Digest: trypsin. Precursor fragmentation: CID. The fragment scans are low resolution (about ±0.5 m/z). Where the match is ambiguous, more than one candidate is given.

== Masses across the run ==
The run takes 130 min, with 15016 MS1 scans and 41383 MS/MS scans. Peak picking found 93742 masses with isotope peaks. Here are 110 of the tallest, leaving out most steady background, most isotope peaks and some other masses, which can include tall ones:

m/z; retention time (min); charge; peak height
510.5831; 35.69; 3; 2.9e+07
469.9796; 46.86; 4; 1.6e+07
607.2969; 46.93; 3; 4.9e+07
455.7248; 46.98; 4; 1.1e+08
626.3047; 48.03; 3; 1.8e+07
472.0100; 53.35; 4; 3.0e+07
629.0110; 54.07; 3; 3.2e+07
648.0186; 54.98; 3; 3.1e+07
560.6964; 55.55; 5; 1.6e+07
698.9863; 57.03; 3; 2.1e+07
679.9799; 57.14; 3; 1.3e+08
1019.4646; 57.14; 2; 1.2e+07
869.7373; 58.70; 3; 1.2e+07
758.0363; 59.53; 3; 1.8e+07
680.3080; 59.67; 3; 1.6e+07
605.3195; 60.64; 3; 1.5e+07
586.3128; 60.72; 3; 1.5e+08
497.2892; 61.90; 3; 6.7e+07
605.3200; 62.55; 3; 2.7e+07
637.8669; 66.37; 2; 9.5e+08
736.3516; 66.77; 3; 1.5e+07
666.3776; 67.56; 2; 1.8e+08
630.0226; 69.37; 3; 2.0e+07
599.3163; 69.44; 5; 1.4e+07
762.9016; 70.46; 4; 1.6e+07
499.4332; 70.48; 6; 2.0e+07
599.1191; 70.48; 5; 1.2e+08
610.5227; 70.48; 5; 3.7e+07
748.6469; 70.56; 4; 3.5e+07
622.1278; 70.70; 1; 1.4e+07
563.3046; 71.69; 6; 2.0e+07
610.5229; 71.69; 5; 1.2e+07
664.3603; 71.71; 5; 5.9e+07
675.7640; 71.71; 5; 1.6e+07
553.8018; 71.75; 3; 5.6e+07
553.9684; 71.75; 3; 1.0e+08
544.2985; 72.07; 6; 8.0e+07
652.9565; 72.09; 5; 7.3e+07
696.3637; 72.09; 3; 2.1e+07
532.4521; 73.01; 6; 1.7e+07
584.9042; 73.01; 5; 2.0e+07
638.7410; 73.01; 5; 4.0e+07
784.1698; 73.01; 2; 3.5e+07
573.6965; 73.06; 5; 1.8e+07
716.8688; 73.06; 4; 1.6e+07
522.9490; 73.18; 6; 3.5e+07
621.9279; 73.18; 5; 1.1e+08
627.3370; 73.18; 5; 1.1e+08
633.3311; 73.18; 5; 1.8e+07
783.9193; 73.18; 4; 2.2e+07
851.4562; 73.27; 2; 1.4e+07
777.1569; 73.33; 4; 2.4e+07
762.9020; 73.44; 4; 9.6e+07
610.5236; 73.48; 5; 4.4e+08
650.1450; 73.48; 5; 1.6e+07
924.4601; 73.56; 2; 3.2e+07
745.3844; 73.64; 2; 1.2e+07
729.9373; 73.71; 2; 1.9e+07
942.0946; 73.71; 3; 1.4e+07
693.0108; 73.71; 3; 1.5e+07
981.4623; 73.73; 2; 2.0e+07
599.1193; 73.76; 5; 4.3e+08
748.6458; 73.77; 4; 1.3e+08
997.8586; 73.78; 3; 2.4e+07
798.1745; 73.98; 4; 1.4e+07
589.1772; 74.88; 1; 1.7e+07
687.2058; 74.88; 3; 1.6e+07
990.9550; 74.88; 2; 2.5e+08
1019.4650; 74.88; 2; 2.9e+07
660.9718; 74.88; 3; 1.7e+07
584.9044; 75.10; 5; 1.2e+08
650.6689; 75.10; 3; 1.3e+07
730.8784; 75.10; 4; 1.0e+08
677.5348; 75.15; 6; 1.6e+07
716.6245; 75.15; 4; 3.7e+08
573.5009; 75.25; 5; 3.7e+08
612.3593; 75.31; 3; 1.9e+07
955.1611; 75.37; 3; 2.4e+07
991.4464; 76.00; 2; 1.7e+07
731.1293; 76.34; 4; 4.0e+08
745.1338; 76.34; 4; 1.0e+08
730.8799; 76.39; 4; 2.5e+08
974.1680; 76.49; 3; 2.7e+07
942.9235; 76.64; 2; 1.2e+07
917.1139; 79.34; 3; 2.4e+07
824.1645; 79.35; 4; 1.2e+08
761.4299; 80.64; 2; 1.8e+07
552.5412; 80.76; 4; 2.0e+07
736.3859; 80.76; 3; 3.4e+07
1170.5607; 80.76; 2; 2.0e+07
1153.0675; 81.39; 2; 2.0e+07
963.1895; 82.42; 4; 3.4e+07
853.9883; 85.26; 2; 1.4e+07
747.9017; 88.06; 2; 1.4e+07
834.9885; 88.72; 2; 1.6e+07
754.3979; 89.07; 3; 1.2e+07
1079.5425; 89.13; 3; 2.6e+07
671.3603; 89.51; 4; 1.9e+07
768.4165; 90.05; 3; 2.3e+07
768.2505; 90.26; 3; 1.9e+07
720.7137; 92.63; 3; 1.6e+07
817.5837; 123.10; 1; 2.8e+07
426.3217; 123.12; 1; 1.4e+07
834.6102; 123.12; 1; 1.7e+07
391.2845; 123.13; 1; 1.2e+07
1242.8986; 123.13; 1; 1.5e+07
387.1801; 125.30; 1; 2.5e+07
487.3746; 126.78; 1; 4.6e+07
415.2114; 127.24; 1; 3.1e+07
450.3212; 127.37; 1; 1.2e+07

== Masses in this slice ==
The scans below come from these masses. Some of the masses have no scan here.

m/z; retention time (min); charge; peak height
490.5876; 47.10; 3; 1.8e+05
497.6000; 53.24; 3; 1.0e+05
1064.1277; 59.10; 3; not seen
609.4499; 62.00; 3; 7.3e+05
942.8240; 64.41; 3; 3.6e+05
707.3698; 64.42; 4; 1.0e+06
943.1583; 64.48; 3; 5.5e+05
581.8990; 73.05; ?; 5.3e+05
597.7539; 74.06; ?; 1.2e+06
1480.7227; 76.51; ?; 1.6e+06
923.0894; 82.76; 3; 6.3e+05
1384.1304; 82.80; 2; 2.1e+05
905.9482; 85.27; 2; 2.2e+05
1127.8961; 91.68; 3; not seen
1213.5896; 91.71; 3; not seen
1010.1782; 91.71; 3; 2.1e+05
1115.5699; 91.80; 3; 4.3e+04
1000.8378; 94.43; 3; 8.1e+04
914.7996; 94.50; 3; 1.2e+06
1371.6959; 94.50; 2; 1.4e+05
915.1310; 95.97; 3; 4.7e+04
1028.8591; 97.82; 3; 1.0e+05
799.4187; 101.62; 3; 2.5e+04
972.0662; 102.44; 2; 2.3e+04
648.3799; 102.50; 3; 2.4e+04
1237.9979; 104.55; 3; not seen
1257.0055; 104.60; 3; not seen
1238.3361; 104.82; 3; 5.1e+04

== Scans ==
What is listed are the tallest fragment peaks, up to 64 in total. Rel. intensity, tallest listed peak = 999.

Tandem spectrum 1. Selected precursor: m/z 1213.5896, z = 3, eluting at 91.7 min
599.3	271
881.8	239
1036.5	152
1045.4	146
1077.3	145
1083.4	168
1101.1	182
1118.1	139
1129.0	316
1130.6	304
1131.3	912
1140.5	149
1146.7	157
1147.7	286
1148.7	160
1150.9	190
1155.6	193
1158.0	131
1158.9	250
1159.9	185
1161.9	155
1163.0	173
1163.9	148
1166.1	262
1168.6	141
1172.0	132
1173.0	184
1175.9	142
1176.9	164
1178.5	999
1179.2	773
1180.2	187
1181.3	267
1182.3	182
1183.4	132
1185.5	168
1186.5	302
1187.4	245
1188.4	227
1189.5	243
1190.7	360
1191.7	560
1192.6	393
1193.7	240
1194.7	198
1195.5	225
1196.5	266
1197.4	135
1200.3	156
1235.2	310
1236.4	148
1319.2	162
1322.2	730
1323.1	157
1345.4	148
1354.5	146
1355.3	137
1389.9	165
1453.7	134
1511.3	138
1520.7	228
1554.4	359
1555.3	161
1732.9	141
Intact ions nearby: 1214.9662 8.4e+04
Peak assignments: 599.3 (y(5)), 1045.4 (y(9)), 1354.5 (y(25)(2+)), 1389.9 (y(26)(2+)), 1453.7 (y(28)(2+)), 1131.3 (b(12)), 1155.6 (b(23)(2+)), 1511.3 (b(30)-H2O(2+)), 1345.4 (b(14) or y(25)-H2O(2+))
Match: ADSSEELGAAAETLETQSGSFLDSPVGNQFPTLIR at M+1
Chance of being right: 0.30
Next best: something else [0.70]

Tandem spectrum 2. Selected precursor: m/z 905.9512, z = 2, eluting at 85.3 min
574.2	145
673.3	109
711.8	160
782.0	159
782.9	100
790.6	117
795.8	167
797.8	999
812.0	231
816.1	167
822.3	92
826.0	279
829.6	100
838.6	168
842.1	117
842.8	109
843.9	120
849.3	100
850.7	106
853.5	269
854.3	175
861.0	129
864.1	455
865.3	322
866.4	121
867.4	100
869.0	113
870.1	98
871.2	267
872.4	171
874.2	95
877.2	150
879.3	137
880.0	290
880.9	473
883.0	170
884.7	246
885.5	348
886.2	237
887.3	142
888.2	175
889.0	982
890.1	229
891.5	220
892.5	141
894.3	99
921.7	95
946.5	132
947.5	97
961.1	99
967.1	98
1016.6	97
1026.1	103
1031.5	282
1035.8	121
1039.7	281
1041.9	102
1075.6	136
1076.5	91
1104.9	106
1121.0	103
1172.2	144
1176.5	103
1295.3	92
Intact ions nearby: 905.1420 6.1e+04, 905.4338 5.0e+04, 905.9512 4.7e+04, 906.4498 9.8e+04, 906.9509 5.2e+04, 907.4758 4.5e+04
Peak assignments: 574.2 (y(5)), 673.3 (y(6)), 946.5 (y(8)), 1075.6 (y(9)), 1176.5 (y(10)), 782.0 (y(13)(2+)), 947.5 (y(8) isotope), 1076.5 (y(9) isotope)
Match: TFEEQTEC(cam)IVNSLLK
Chance of being right: 0.90

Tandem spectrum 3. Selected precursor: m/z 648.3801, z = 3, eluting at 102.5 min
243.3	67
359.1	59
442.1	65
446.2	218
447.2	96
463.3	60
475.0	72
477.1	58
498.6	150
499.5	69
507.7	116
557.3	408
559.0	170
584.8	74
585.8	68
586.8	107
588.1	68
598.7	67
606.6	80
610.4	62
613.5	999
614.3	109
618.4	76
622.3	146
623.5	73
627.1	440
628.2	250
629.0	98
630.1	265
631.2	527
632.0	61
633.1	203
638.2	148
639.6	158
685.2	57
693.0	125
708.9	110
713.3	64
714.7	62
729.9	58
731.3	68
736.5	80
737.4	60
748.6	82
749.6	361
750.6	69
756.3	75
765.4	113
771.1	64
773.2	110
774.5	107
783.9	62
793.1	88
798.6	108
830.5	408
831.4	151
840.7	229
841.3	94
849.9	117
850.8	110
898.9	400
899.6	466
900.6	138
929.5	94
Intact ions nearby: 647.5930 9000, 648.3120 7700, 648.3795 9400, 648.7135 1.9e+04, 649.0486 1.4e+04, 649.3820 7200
Peak assignments: 359.1 (y(3)), 446.2 (y(4)), 773.2 (y(7)), 830.5 (y(8)), 929.5 (y(9)), 765.4 (y(16)(2+)), 507.7 (b(11)(2+)), 557.3 (b(12)(2+)), 693.0 (b(15)(2+)), 749.6 (b(16)(2+)), 793.1 (b(17)(2+)), 898.9 (b(19)(2+)), 442.1 (b(10)-H2O(2+)), 498.6 (b(11)-H2O(2+)), 783.9 (b(17)-H2O(2+)), 849.9 (y(18)(2+) or b(18)(2+)), 831.4 (y(8) isotope)
Match: IMGIATAGVSLVGDVISLVK
Chance of being right: 0.90

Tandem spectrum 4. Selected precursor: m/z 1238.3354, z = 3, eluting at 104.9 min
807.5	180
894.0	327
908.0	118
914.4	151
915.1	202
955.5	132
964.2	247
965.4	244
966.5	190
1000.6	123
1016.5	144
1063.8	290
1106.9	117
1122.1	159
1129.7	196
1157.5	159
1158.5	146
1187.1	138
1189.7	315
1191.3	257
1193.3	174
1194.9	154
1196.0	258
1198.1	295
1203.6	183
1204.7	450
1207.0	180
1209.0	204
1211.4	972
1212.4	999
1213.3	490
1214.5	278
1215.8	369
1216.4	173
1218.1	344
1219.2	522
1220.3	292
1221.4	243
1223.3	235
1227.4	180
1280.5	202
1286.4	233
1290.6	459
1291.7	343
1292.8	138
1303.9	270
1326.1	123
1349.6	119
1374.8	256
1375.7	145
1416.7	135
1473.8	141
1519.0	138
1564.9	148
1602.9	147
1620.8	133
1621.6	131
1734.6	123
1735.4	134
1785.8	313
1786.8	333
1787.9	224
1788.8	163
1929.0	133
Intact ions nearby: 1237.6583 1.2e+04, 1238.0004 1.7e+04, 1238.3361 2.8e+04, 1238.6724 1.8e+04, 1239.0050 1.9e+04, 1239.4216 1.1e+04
Peak assignments: 1016.5 (y(9)), 1129.7 (y(10)), 1416.7 (y(13)), 894.0 (y(16)(2+)), 1106.9 (y(20)(2+)), 1212.4 (y(22)(2+)), 1326.1 (y(24)(2+)), 1374.8 (y(25)(2+)), 1290.6 (b(12)), 807.5 (b(15)(2+)), 914.4 (b(17)(2+)), 964.2 (b(18)(2+)), 1349.6 (b(25)(2+)), 1620.8 (b(30)(2+)), 1734.6 (b(32)(2+)), 1219.2 (b(23)-H2O(2+)), 1291.7 (b(12) isotope)
Match: ASHIQLDSLPEVPLLVDVPC(cam)LSAQ(deam)LDDSILNIVK
Chance of being right: 0.80
Next best: something else [0.20]

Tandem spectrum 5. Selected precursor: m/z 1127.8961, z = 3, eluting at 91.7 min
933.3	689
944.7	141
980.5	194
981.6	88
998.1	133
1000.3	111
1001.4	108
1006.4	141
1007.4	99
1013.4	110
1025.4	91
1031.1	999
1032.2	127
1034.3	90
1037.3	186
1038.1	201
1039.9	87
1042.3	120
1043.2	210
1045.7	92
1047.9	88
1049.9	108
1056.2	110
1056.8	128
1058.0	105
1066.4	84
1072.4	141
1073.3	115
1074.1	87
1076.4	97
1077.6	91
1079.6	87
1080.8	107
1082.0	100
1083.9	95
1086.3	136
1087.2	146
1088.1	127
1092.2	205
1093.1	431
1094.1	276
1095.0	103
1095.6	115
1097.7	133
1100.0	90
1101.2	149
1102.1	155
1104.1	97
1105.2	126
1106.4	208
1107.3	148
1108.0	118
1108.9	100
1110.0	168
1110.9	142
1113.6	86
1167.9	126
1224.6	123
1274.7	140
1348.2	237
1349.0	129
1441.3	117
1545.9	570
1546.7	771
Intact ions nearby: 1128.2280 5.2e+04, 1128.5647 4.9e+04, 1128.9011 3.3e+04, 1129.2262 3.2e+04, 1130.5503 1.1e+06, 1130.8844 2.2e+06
Peak assignments: 1006.4 (y(8)), 980.5 (y(16)(2+)), 1167.9 (y(19)(2+)), 1348.2 (y(22)(2+)), 1545.9 (y(26)(2+)), 1031.1 (y(26)(3+)), 1007.4 (y(8) isotope)
Match: QYPLGQFTLLFNPWNRDDAVFLQNEAER
Chance of being right: 0.90

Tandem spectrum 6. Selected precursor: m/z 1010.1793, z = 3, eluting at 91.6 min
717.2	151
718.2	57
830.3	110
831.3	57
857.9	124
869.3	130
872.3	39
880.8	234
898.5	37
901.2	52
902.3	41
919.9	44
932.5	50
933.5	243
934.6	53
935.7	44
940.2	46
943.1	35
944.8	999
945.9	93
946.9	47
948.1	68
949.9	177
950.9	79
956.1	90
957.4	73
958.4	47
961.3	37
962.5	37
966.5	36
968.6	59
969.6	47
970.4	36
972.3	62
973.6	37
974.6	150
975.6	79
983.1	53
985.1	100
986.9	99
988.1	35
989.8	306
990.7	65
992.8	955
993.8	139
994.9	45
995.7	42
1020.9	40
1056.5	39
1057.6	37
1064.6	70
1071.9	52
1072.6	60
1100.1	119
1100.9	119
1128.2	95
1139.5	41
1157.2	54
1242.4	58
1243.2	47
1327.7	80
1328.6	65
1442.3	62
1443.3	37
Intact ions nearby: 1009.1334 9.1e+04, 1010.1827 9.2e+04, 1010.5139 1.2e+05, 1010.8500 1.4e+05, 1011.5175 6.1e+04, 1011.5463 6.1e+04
Peak assignments: 717.2 (y(6)), 830.3 (y(7)), 901.2 (y(8)), 972.3 (y(9)), 986.9 (y(19)(2+)), 872.3 (b(9)), 985.1 (b(10)), 1056.5 (b(11)), 1100.1 (b(23)(2+)), 1327.7 (b(27)(2+)), 857.9 (y(16)(2+) or b(18)(2+)), 718.2 (y(6) isotope), 831.3 (y(7) isotope)
Match: LTLSGDVGELASGDLGLDDLDAALN(deam)NLEVK
Chance of being right: 0.45
Next best: LTLSGDVGELASGDLGLDDLDAALNN(deam)LEVK [0.40]; something else [0.15]

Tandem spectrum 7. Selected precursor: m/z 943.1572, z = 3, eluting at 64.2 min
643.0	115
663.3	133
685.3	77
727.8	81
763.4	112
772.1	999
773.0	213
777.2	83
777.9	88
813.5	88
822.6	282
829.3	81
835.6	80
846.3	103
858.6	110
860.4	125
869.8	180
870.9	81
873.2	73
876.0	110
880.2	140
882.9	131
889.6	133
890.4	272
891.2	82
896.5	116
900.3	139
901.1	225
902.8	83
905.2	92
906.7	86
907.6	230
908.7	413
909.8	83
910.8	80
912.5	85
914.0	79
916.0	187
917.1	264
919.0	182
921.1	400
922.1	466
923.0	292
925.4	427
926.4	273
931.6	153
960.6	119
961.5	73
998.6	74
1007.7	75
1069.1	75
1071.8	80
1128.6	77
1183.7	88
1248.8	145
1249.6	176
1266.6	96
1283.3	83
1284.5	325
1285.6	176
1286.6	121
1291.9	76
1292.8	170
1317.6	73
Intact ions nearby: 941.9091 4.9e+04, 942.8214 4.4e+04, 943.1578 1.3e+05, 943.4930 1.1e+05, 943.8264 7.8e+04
Peak assignments: 685.3 (y(6)), 813.5 (y(7)), 960.6 (y(8)), 1317.6 (y(11)), 772.1 (y(13)(2+)), 822.6 (y(14)(2+)), 1183.7 (b(10)), 1284.5 (b(11)), 643.0 (b(11)(2+)), 1007.7 (b(17)(2+)), 1071.8 (b(18)(2+)), 1248.8 (b(21)(2+)), 1266.6 (b(11)-H2O), 998.6 (b(17)-H2O(2+)), 860.4 (y(22)(3+) or b(15)-H2O(2+)), 925.4 (b(16)-H2O(2+) or b(16)-NH3(2+)), 961.5 (y(8) isotope), 1285.6 (b(11) isotope)
Match: FTHLGHILTYTPQNNEFQLQLSPK at M+1
Chance of being right: 0.50
Next best: something else [0.50]

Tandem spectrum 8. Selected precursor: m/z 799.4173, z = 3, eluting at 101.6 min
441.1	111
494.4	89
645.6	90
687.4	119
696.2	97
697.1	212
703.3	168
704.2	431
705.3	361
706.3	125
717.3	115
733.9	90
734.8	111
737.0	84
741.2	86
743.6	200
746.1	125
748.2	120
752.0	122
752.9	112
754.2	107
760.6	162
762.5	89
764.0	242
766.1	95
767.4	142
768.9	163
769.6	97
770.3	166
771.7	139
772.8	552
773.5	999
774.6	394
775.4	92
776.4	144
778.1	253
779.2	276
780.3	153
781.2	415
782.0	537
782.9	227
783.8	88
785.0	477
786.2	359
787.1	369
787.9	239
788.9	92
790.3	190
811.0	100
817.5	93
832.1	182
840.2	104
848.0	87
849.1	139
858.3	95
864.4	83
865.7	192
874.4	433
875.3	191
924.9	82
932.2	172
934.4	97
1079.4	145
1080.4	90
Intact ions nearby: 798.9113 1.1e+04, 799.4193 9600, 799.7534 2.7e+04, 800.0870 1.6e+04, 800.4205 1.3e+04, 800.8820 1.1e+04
Peak assignments: 704.2 (y(6)), 817.5 (y(7)), 874.4 (y(8)), 1079.4 (b(8)), 790.3 (b(13)(2+)), 1080.4 (b(8) isotope)
Match: (ac)-MDFLRNLFTQTLGLGSQKER
Chance of being right: 0.90

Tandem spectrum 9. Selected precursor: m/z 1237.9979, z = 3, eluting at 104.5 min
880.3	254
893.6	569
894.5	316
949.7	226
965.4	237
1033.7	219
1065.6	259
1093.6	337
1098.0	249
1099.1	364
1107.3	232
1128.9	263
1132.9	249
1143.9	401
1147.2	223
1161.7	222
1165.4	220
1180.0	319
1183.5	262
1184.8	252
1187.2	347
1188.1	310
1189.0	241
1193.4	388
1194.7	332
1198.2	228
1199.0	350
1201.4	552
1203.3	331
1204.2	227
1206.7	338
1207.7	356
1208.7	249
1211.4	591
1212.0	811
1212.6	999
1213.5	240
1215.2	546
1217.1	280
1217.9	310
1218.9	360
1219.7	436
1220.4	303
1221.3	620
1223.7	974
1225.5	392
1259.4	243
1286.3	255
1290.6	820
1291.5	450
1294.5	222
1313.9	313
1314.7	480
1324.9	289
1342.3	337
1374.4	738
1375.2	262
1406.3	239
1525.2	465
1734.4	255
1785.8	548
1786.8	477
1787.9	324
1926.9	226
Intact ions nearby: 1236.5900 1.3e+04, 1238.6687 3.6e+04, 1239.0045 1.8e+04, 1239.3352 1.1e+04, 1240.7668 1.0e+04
Peak assignments: 1785.8 (y(16)), 893.6 (y(16)(2+)), 1212.0 (y(22)(2+)), 1374.4 (y(25)(2+)), 965.4 (b(9)), 1290.6 (b(12)), 1926.9 (b(18)), 1406.3 (b(26)(2+)), 1183.5 (b(22)-H2O(2+)), 1291.5 (b(12) isotope), 1786.8 (y(16) isotope)
Match: ASHIQLDSLPEVPLLVDVPC(cam)LSAQLDDSILNIVK
Chance of being right: 0.60
Next best: something else [0.40]

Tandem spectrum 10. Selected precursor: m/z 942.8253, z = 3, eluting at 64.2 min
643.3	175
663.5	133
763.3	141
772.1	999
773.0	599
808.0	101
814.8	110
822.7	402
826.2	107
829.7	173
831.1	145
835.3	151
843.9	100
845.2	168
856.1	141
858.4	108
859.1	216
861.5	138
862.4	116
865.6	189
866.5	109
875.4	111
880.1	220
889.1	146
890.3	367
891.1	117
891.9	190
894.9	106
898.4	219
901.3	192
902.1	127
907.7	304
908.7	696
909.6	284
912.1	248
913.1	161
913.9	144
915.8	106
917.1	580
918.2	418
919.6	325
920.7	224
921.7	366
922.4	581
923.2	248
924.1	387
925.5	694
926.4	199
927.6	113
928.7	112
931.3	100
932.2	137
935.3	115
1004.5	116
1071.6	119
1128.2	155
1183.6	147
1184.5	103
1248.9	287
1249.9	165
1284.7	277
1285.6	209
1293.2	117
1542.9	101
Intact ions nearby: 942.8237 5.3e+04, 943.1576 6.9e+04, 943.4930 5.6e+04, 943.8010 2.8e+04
Peak assignments: 1542.9 (y(13)), 772.1 (y(13)(2+)), 822.7 (y(14)(2+)), 919.6 (b(8)), 1183.6 (b(10)), 1284.7 (b(11)), 1128.2 (b(19)(2+)), 1248.9 (b(21)(2+)), 1071.6 (b(18)(2+) or y(9)-H2O), 920.7 (b(8) isotope), 1184.5 (b(10) isotope), 1285.6 (b(11) isotope)
Match: FTHLGHILTYTPQNNEFQLQLSPK
Chance of being right: 0.90

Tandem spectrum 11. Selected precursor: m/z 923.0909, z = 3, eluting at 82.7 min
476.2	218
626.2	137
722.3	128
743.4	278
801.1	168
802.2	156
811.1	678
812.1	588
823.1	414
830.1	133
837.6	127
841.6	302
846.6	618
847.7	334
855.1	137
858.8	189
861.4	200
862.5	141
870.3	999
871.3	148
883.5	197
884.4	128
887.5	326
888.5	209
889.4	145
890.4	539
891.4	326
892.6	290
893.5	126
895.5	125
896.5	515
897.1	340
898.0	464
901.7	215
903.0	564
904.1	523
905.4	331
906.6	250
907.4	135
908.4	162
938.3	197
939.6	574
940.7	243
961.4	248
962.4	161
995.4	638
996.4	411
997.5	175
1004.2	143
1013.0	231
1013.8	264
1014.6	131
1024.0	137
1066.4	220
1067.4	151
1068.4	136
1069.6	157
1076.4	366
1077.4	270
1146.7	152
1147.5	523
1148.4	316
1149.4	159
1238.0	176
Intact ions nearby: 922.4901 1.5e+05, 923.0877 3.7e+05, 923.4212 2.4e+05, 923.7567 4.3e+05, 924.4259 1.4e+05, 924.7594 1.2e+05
Peak assignments: 476.2 (y(4)), 722.3 (y(6)), 938.3 (y(8)), 995.4 (y(9)), 1066.4 (y(10)), 811.1 (y(16)(2+)), 846.6 (y(17)(2+)), 939.6 (y(19)(2+)), 1013.0 (y(20)(2+)), 1069.6 (y(21)(2+)), 743.4 (b(6)), 890.4 (b(7)), 961.4 (b(8)), 1076.4 (b(9)), 1147.5 (b(10)), 1146.7 (b(22)(2+)), 891.4 (b(7) isotope), 962.4 (b(8) isotope), 996.4 (y(9) isotope), 1067.4 (y(10) isotope), 1077.4 (b(9) isotope), 1148.4 (b(10) isotope)
Match: EELEELFADAPSLGAEAGDTDMSIEK
Chance of being right: 0.90

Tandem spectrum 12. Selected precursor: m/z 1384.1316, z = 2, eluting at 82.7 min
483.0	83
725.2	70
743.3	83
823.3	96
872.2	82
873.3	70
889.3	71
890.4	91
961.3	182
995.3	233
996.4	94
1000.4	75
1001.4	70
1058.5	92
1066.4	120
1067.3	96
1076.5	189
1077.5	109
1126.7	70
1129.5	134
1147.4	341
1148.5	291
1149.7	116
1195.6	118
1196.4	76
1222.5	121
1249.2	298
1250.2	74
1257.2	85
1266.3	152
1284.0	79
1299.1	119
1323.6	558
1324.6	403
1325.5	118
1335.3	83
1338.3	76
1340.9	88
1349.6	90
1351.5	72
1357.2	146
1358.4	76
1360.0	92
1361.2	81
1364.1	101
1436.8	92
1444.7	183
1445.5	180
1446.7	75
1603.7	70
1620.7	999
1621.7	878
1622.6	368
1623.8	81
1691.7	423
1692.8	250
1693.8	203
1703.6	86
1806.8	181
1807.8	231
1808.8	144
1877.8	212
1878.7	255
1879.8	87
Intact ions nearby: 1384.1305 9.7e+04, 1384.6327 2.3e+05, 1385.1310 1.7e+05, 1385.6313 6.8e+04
The same neutral mass as scan 11, at another charge and at about the same time. Shared peaks include scan 11's b(6), b(7), b(8), b(9), b(10), y(9) and y(10).
Peak assignments: 823.3 (y(7)), 995.3 (y(9)), 1066.4 (y(10)), 1195.6 (y(11)), 1323.6 (y(13)), 1620.7 (y(16)), 1691.7 (y(17)), 1806.8 (y(18)), 1877.8 (y(19)), 743.3 (b(6)), 890.4 (b(7)), 961.3 (b(8)), 1076.5 (b(9)), 1147.4 (b(10)), 1444.7 (b(13)), 1603.7 (y(16)-NH3), 483.0 (b(4)-H2O), 725.2 (b(6)-H2O), 1058.5 (b(9)-H2O), 1129.5 (b(10)-H2O), 996.4 (y(9) isotope), 1067.3 (y(10) isotope), 1077.5 (b(9) isotope), 1148.5 (b(10) isotope), 1196.4 (y(11) isotope), 1324.6 (y(13) isotope), 1621.7 (y(16) isotope), 1692.8 (y(17) isotope), 1807.8 (y(18) isotope), 1878.7 (y(19) isotope)
Match: EELEELFADAPSLGAEAGDTDMSIEK
Chance of being right: 0.90

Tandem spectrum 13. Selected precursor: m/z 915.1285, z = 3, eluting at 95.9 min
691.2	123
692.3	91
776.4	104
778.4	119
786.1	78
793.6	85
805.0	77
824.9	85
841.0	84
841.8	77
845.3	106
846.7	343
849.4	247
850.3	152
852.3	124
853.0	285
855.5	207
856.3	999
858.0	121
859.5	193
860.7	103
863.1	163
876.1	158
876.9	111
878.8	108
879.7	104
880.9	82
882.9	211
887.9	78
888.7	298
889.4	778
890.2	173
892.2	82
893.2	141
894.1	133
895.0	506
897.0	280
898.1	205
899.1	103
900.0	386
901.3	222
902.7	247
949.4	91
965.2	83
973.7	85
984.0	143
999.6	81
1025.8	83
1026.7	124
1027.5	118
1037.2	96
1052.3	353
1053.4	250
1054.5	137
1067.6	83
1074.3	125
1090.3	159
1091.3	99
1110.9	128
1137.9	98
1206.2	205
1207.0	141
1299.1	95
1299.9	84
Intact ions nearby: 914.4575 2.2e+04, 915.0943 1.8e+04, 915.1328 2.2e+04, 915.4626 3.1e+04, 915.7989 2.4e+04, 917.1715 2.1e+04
Peak assignments: 691.2 (y(5)), 778.4 (y(6)), 849.4 (y(7)), 846.7 (y(15)(2+)), 1052.3 (b(10)), 841.0 (b(16)(2+)), 850.3 (y(7) isotope), 1053.4 (b(10) isotope)
Match: EGELQLDPAVPELFAAVN(deam)ASC(cam)VVWK
Chance of being right: 0.35
Next best: something else [0.65]

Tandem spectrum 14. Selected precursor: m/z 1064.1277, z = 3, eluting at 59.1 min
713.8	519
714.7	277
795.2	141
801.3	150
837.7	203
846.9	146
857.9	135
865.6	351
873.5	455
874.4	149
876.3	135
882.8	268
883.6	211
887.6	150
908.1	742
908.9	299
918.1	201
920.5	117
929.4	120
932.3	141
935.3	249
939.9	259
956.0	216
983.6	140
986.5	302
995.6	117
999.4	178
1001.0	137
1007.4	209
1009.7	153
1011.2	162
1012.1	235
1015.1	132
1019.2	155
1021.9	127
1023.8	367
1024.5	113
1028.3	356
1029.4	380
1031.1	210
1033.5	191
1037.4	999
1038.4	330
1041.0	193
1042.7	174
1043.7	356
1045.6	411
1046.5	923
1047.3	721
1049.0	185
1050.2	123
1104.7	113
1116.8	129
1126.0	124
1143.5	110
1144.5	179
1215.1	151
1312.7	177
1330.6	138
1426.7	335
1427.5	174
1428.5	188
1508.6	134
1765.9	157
Peak assignments: no ion series assigned
Match: unidentified

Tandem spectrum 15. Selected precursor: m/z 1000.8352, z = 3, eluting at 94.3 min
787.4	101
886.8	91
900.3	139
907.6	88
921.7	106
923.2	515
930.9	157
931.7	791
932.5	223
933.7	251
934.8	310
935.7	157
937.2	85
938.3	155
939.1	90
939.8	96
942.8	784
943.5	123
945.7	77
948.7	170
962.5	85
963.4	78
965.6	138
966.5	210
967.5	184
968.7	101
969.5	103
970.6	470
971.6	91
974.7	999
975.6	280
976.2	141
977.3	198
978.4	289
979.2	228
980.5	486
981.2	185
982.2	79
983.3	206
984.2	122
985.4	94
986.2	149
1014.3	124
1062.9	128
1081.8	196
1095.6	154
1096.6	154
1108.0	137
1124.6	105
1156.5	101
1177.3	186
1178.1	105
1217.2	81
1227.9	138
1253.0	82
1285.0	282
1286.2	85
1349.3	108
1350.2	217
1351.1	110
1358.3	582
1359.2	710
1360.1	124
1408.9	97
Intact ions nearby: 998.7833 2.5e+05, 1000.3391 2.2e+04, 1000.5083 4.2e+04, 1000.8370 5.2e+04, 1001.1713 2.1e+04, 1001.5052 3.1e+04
Peak assignments: 886.8 (y(18)(2+)), 978.4 (y(20)(2+)), 1014.3 (y(21)(2+)), 1095.6 (y(22)(2+)), 1177.3 (y(23)(2+)), 1227.9 (y(24)(2+)), 1285.0 (y(25)(2+)), 1358.3 (y(26)(2+)), 1124.6 (y(11)-H2O)
Match: NAVFNTYYALAVSAVTATSMSALSHPQGK at M+1
Chance of being right: 0.80
Next best: something else [0.20]

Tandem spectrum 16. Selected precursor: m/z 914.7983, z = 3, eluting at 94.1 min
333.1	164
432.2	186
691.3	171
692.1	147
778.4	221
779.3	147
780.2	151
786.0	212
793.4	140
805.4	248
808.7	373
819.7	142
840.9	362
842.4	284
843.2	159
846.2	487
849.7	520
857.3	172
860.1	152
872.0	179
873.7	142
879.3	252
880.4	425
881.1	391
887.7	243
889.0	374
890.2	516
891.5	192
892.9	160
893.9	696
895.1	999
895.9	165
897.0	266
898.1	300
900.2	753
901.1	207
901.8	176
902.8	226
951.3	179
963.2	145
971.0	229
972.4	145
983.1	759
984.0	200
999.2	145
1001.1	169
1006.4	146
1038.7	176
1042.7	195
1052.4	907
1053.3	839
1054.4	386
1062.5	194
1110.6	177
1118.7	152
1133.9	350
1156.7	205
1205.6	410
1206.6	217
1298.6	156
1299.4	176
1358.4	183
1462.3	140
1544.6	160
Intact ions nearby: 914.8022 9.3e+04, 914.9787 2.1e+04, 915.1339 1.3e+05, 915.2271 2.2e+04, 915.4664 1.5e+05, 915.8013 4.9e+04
Peak assignments: 778.4 (y(6)), 849.7 (y(7)), 1133.9 (y(10)), 846.2 (y(15)(2+)), 840.9 (b(16)(2+)), 983.1 (b(19)(2+)), 1205.6 (b(23)(2+) or y(22)-H2O(2+))
Match: EGELQLDPAVPELFAAVNASC(cam)VVWK
Chance of being right: 0.90

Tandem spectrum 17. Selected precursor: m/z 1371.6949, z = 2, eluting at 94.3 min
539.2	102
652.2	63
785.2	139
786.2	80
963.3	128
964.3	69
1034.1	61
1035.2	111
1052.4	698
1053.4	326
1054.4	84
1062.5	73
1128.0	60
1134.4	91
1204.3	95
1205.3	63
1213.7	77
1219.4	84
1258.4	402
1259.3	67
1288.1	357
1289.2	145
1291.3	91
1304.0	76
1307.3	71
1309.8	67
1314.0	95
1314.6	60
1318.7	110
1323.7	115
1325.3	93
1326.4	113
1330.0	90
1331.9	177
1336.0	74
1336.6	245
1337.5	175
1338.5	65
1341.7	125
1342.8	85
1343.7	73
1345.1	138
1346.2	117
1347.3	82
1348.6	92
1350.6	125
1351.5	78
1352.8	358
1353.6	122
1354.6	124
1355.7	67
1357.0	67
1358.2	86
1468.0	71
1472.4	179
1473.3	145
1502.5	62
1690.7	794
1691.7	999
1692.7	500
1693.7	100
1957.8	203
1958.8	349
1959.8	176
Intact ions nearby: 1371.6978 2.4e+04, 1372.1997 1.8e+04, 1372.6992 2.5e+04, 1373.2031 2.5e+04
Peak assignments: 963.3 (y(8)), 1062.5 (y(9)), 1690.7 (y(15)), 1957.8 (y(18)), 1307.3 (y(24)(2+)), 785.2 (b(7)), 1052.4 (b(10)), 539.2 (b(5)-H2O), 652.2 (b(6)-H2O), 786.2 (b(7) isotope), 964.3 (y(8) isotope), 1053.4 (b(10) isotope), 1691.7 (y(15) isotope)
Match: EGELQLDPAVPELFAAVNASC(cam)VVWK
Chance of being right: 0.90

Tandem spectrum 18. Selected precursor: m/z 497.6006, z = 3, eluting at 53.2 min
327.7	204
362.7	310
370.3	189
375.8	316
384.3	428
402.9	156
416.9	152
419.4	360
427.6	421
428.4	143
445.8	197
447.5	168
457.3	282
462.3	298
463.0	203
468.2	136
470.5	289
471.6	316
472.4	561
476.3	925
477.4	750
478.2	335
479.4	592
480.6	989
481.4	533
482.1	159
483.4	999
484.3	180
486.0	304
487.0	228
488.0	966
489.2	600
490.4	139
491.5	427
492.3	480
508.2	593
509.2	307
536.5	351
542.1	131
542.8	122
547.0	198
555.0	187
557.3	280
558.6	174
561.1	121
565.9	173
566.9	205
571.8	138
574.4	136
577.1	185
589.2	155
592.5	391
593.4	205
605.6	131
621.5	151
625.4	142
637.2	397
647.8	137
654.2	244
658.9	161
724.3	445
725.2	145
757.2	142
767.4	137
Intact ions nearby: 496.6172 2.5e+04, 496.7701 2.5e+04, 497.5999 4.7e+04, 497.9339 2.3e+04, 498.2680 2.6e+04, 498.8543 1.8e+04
Peak assignments: 508.2 (y(3)), 637.2 (y(4)), 724.3 (y(5)), 419.4 (y(6)(2+)), 483.4 (y(7)(2+)), 654.2 (b(6)), 327.7 (b(6)(2+)), 767.4 (b(7)), 384.3 (b(7)(2+)), 427.6 (b(8)(2+)), 492.3 (b(9)(2+)), 565.9 (b(10)(2+)), 658.9 (b(11)(2+)), 725.2 (y(5) isotope)
Match: LRAQGQLSEFWR
Chance of being right: 0.99

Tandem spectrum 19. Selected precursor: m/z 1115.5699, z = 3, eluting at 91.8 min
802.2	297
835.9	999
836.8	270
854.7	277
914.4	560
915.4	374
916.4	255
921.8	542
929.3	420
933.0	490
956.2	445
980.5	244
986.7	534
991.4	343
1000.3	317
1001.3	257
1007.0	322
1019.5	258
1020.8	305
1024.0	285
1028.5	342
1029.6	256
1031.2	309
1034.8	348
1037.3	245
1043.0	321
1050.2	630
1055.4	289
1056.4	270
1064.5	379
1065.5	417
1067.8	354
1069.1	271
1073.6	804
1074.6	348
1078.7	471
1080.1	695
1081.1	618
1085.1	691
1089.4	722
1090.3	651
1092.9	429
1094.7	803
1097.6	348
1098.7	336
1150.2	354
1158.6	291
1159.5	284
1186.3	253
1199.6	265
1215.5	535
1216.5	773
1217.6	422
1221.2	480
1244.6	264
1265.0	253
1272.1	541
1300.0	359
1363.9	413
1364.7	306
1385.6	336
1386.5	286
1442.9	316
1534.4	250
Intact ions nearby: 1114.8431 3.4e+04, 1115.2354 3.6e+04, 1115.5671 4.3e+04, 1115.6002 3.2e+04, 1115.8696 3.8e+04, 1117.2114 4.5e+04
Peak assignments: 1385.6 (y(13)), 835.9 (y(16)(2+)), 929.3 (y(17)(2+)), 986.7 (y(18)(2+)), 1028.5 (b(18)(2+)), 1272.1 (b(23)(2+)), 1019.5 (b(18)-H2O(2+)), 1386.5 (y(13) isotope)
Match: TLLEGYFHILNADWPTSPSSSPEEALVTLR at M+1
Chance of being right: 0.80
Next best: something else [0.20]

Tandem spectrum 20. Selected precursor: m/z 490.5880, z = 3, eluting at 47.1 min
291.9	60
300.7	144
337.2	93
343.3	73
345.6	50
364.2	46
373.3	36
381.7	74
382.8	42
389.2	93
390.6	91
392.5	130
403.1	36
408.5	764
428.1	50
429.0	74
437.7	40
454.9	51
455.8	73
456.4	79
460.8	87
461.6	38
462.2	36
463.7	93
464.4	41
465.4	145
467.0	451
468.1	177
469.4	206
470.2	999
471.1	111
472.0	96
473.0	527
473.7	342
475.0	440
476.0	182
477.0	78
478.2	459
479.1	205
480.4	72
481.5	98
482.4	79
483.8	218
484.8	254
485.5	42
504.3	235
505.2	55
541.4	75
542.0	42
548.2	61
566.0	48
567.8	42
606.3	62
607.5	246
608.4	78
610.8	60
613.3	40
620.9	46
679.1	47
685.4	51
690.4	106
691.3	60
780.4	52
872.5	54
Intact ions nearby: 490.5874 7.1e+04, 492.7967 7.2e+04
Peak assignments: 504.3 (y(4)), 690.4 (y(5)), 478.2 (b(4)), 606.3 (b(5)), 780.4 (b(7)), 390.6 (b(7)(2+)), 483.8 (b(8)(2+)), 541.4 (b(9)(2+)), 475.0 (b(8)-H2O(2+)), 337.2 (a(3)), 389.2 (y(3) or y(6)(2+)), 484.8 (p-H2O(3+)), 505.2 (y(4) isotope), 691.3 (y(5) isotope)
Match: (cam)-LGHLQSSWDTLR
Chance of being right: 0.35
Next best: LGH(cam)LQSSWDTLR [0.25]; something else [0.40]

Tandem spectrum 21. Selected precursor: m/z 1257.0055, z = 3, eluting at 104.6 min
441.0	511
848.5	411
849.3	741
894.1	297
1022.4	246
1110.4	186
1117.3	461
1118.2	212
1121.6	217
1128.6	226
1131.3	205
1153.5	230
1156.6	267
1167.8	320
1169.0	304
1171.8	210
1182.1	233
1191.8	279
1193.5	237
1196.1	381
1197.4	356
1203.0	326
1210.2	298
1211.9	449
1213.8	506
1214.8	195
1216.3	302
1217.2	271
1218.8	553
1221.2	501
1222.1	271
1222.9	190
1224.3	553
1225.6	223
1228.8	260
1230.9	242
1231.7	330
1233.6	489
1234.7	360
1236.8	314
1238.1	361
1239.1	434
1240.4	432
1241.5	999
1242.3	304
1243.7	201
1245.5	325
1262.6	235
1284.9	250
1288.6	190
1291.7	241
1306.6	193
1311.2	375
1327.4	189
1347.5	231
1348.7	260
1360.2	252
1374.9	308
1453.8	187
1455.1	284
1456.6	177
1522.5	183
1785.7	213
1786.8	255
Peak assignments: 1785.7 (y(16)), 1211.9 (y(22)(2+)), 1022.4 (b(9)), 1347.5 (b(12)), 1221.2 (b(22)(2+)), 1786.8 (y(16) isotope)
Match: (cam)-ASHIQLDSLPEVPLLVDVPC(cam)LSAQLDDSILNIVK
Chance of being right: 0.35
Next best: something else [0.65]

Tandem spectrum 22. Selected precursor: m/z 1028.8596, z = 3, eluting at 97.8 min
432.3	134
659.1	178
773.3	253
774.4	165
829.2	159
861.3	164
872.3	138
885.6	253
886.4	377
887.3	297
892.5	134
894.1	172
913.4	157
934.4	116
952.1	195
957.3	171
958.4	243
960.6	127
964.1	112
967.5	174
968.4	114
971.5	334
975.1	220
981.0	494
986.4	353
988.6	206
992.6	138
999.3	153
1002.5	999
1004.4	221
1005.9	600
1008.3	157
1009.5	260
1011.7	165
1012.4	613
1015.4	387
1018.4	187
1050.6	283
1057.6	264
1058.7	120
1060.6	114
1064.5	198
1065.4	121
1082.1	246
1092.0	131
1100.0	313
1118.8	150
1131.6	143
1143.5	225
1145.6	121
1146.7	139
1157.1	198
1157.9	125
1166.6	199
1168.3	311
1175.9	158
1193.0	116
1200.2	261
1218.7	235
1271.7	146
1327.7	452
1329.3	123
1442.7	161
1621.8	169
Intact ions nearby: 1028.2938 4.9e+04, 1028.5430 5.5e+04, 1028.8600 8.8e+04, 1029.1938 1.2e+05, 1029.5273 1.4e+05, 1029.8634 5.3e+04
Peak assignments: 432.3 (y(3)), 659.1 (y(5)), 773.3 (y(6)), 886.4 (y(7)), 829.2 (y(15)(2+)), 885.6 (y(16)(2+)), 1015.4 (y(19)(2+)), 1050.6 (y(20)(2+)), 1200.2 (y(23)(2+)), 872.3 (b(9)), 1064.5 (b(22)(2+)), 1100.0 (b(23)(2+)), 1005.9 (y(19)-H2O(2+)), 971.5 (y(18)(2+) or b(20)(2+)), 1143.5 (y(10) or b(12)), 774.4 (y(6) isotope)
Match: LTLSGDVGELASGDLGLDDLDAALNNLE(cam)VK
Chance of being right: 0.35
Next best: something else [0.65]

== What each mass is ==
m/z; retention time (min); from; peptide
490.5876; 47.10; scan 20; (cam)-LGHLQSSWDTLR (only a guess)
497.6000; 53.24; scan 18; LRAQGQLSEFWR
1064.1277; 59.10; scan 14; unlabelled
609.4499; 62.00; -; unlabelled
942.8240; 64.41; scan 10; FTHLGHILTYTPQNNEFQLQLSPK
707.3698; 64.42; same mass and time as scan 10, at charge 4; FTHLGHILTYTPQNNEFQLQLSPK
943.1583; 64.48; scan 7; FTHLGHILTYTPQNNEFQLQLSPK at M+1 (uncertain)
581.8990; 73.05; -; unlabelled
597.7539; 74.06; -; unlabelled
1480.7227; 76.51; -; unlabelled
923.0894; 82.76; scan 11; EELEELFADAPSLGAEAGDTDMSIEK
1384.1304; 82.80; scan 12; EELEELFADAPSLGAEAGDTDMSIEK
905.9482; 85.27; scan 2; TFEEQTEC(cam)IVNSLLK
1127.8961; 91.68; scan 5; QYPLGQFTLLFNPWNRDDAVFLQNEAER
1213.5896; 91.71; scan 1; ADSSEELGAAAETLETQSGSFLDSPVGNQFPTLIR at M+1 (only a guess)
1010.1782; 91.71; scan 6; LTLSGDVGELASGDLGLDDLDAALN(deam)NLEVK (site uncertain)
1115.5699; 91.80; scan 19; TLLEGYFHILNADWPTSPSSSPEEALVTLR at M+1 (uncertain)
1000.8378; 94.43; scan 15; NAVFNTYYALAVSAVTATSMSALSHPQGK at M+1 (uncertain)
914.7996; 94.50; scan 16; EGELQLDPAVPELFAAVNASC(cam)VVWK
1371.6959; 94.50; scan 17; EGELQLDPAVPELFAAVNASC(cam)VVWK
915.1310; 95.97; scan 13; EGELQLDPAVPELFAAVN(deam)ASC(cam)VVWK (only a guess)
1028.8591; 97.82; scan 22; LTLSGDVGELASGDLGLDDLDAALNNLE(cam)VK (only a guess)
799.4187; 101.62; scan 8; (ac)-MDFLRNLFTQTLGLGSQKER
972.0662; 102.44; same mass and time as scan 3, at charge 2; IMGIATAGVSLVGDVISLVK
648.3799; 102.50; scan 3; IMGIATAGVSLVGDVISLVK
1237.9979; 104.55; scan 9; ASHIQLDSLPEVPLLVDVPC(cam)LSAQLDDSILNIVK (uncertain)
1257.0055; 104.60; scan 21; (cam)-ASHIQLDSLPEVPLLVDVPC(cam)LSAQLDDSILNIVK (only a guess)
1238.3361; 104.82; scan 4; ASHIQLDSLPEVPLLVDVPC(cam)LSAQ(deam)LDDSILNIVK (uncertain)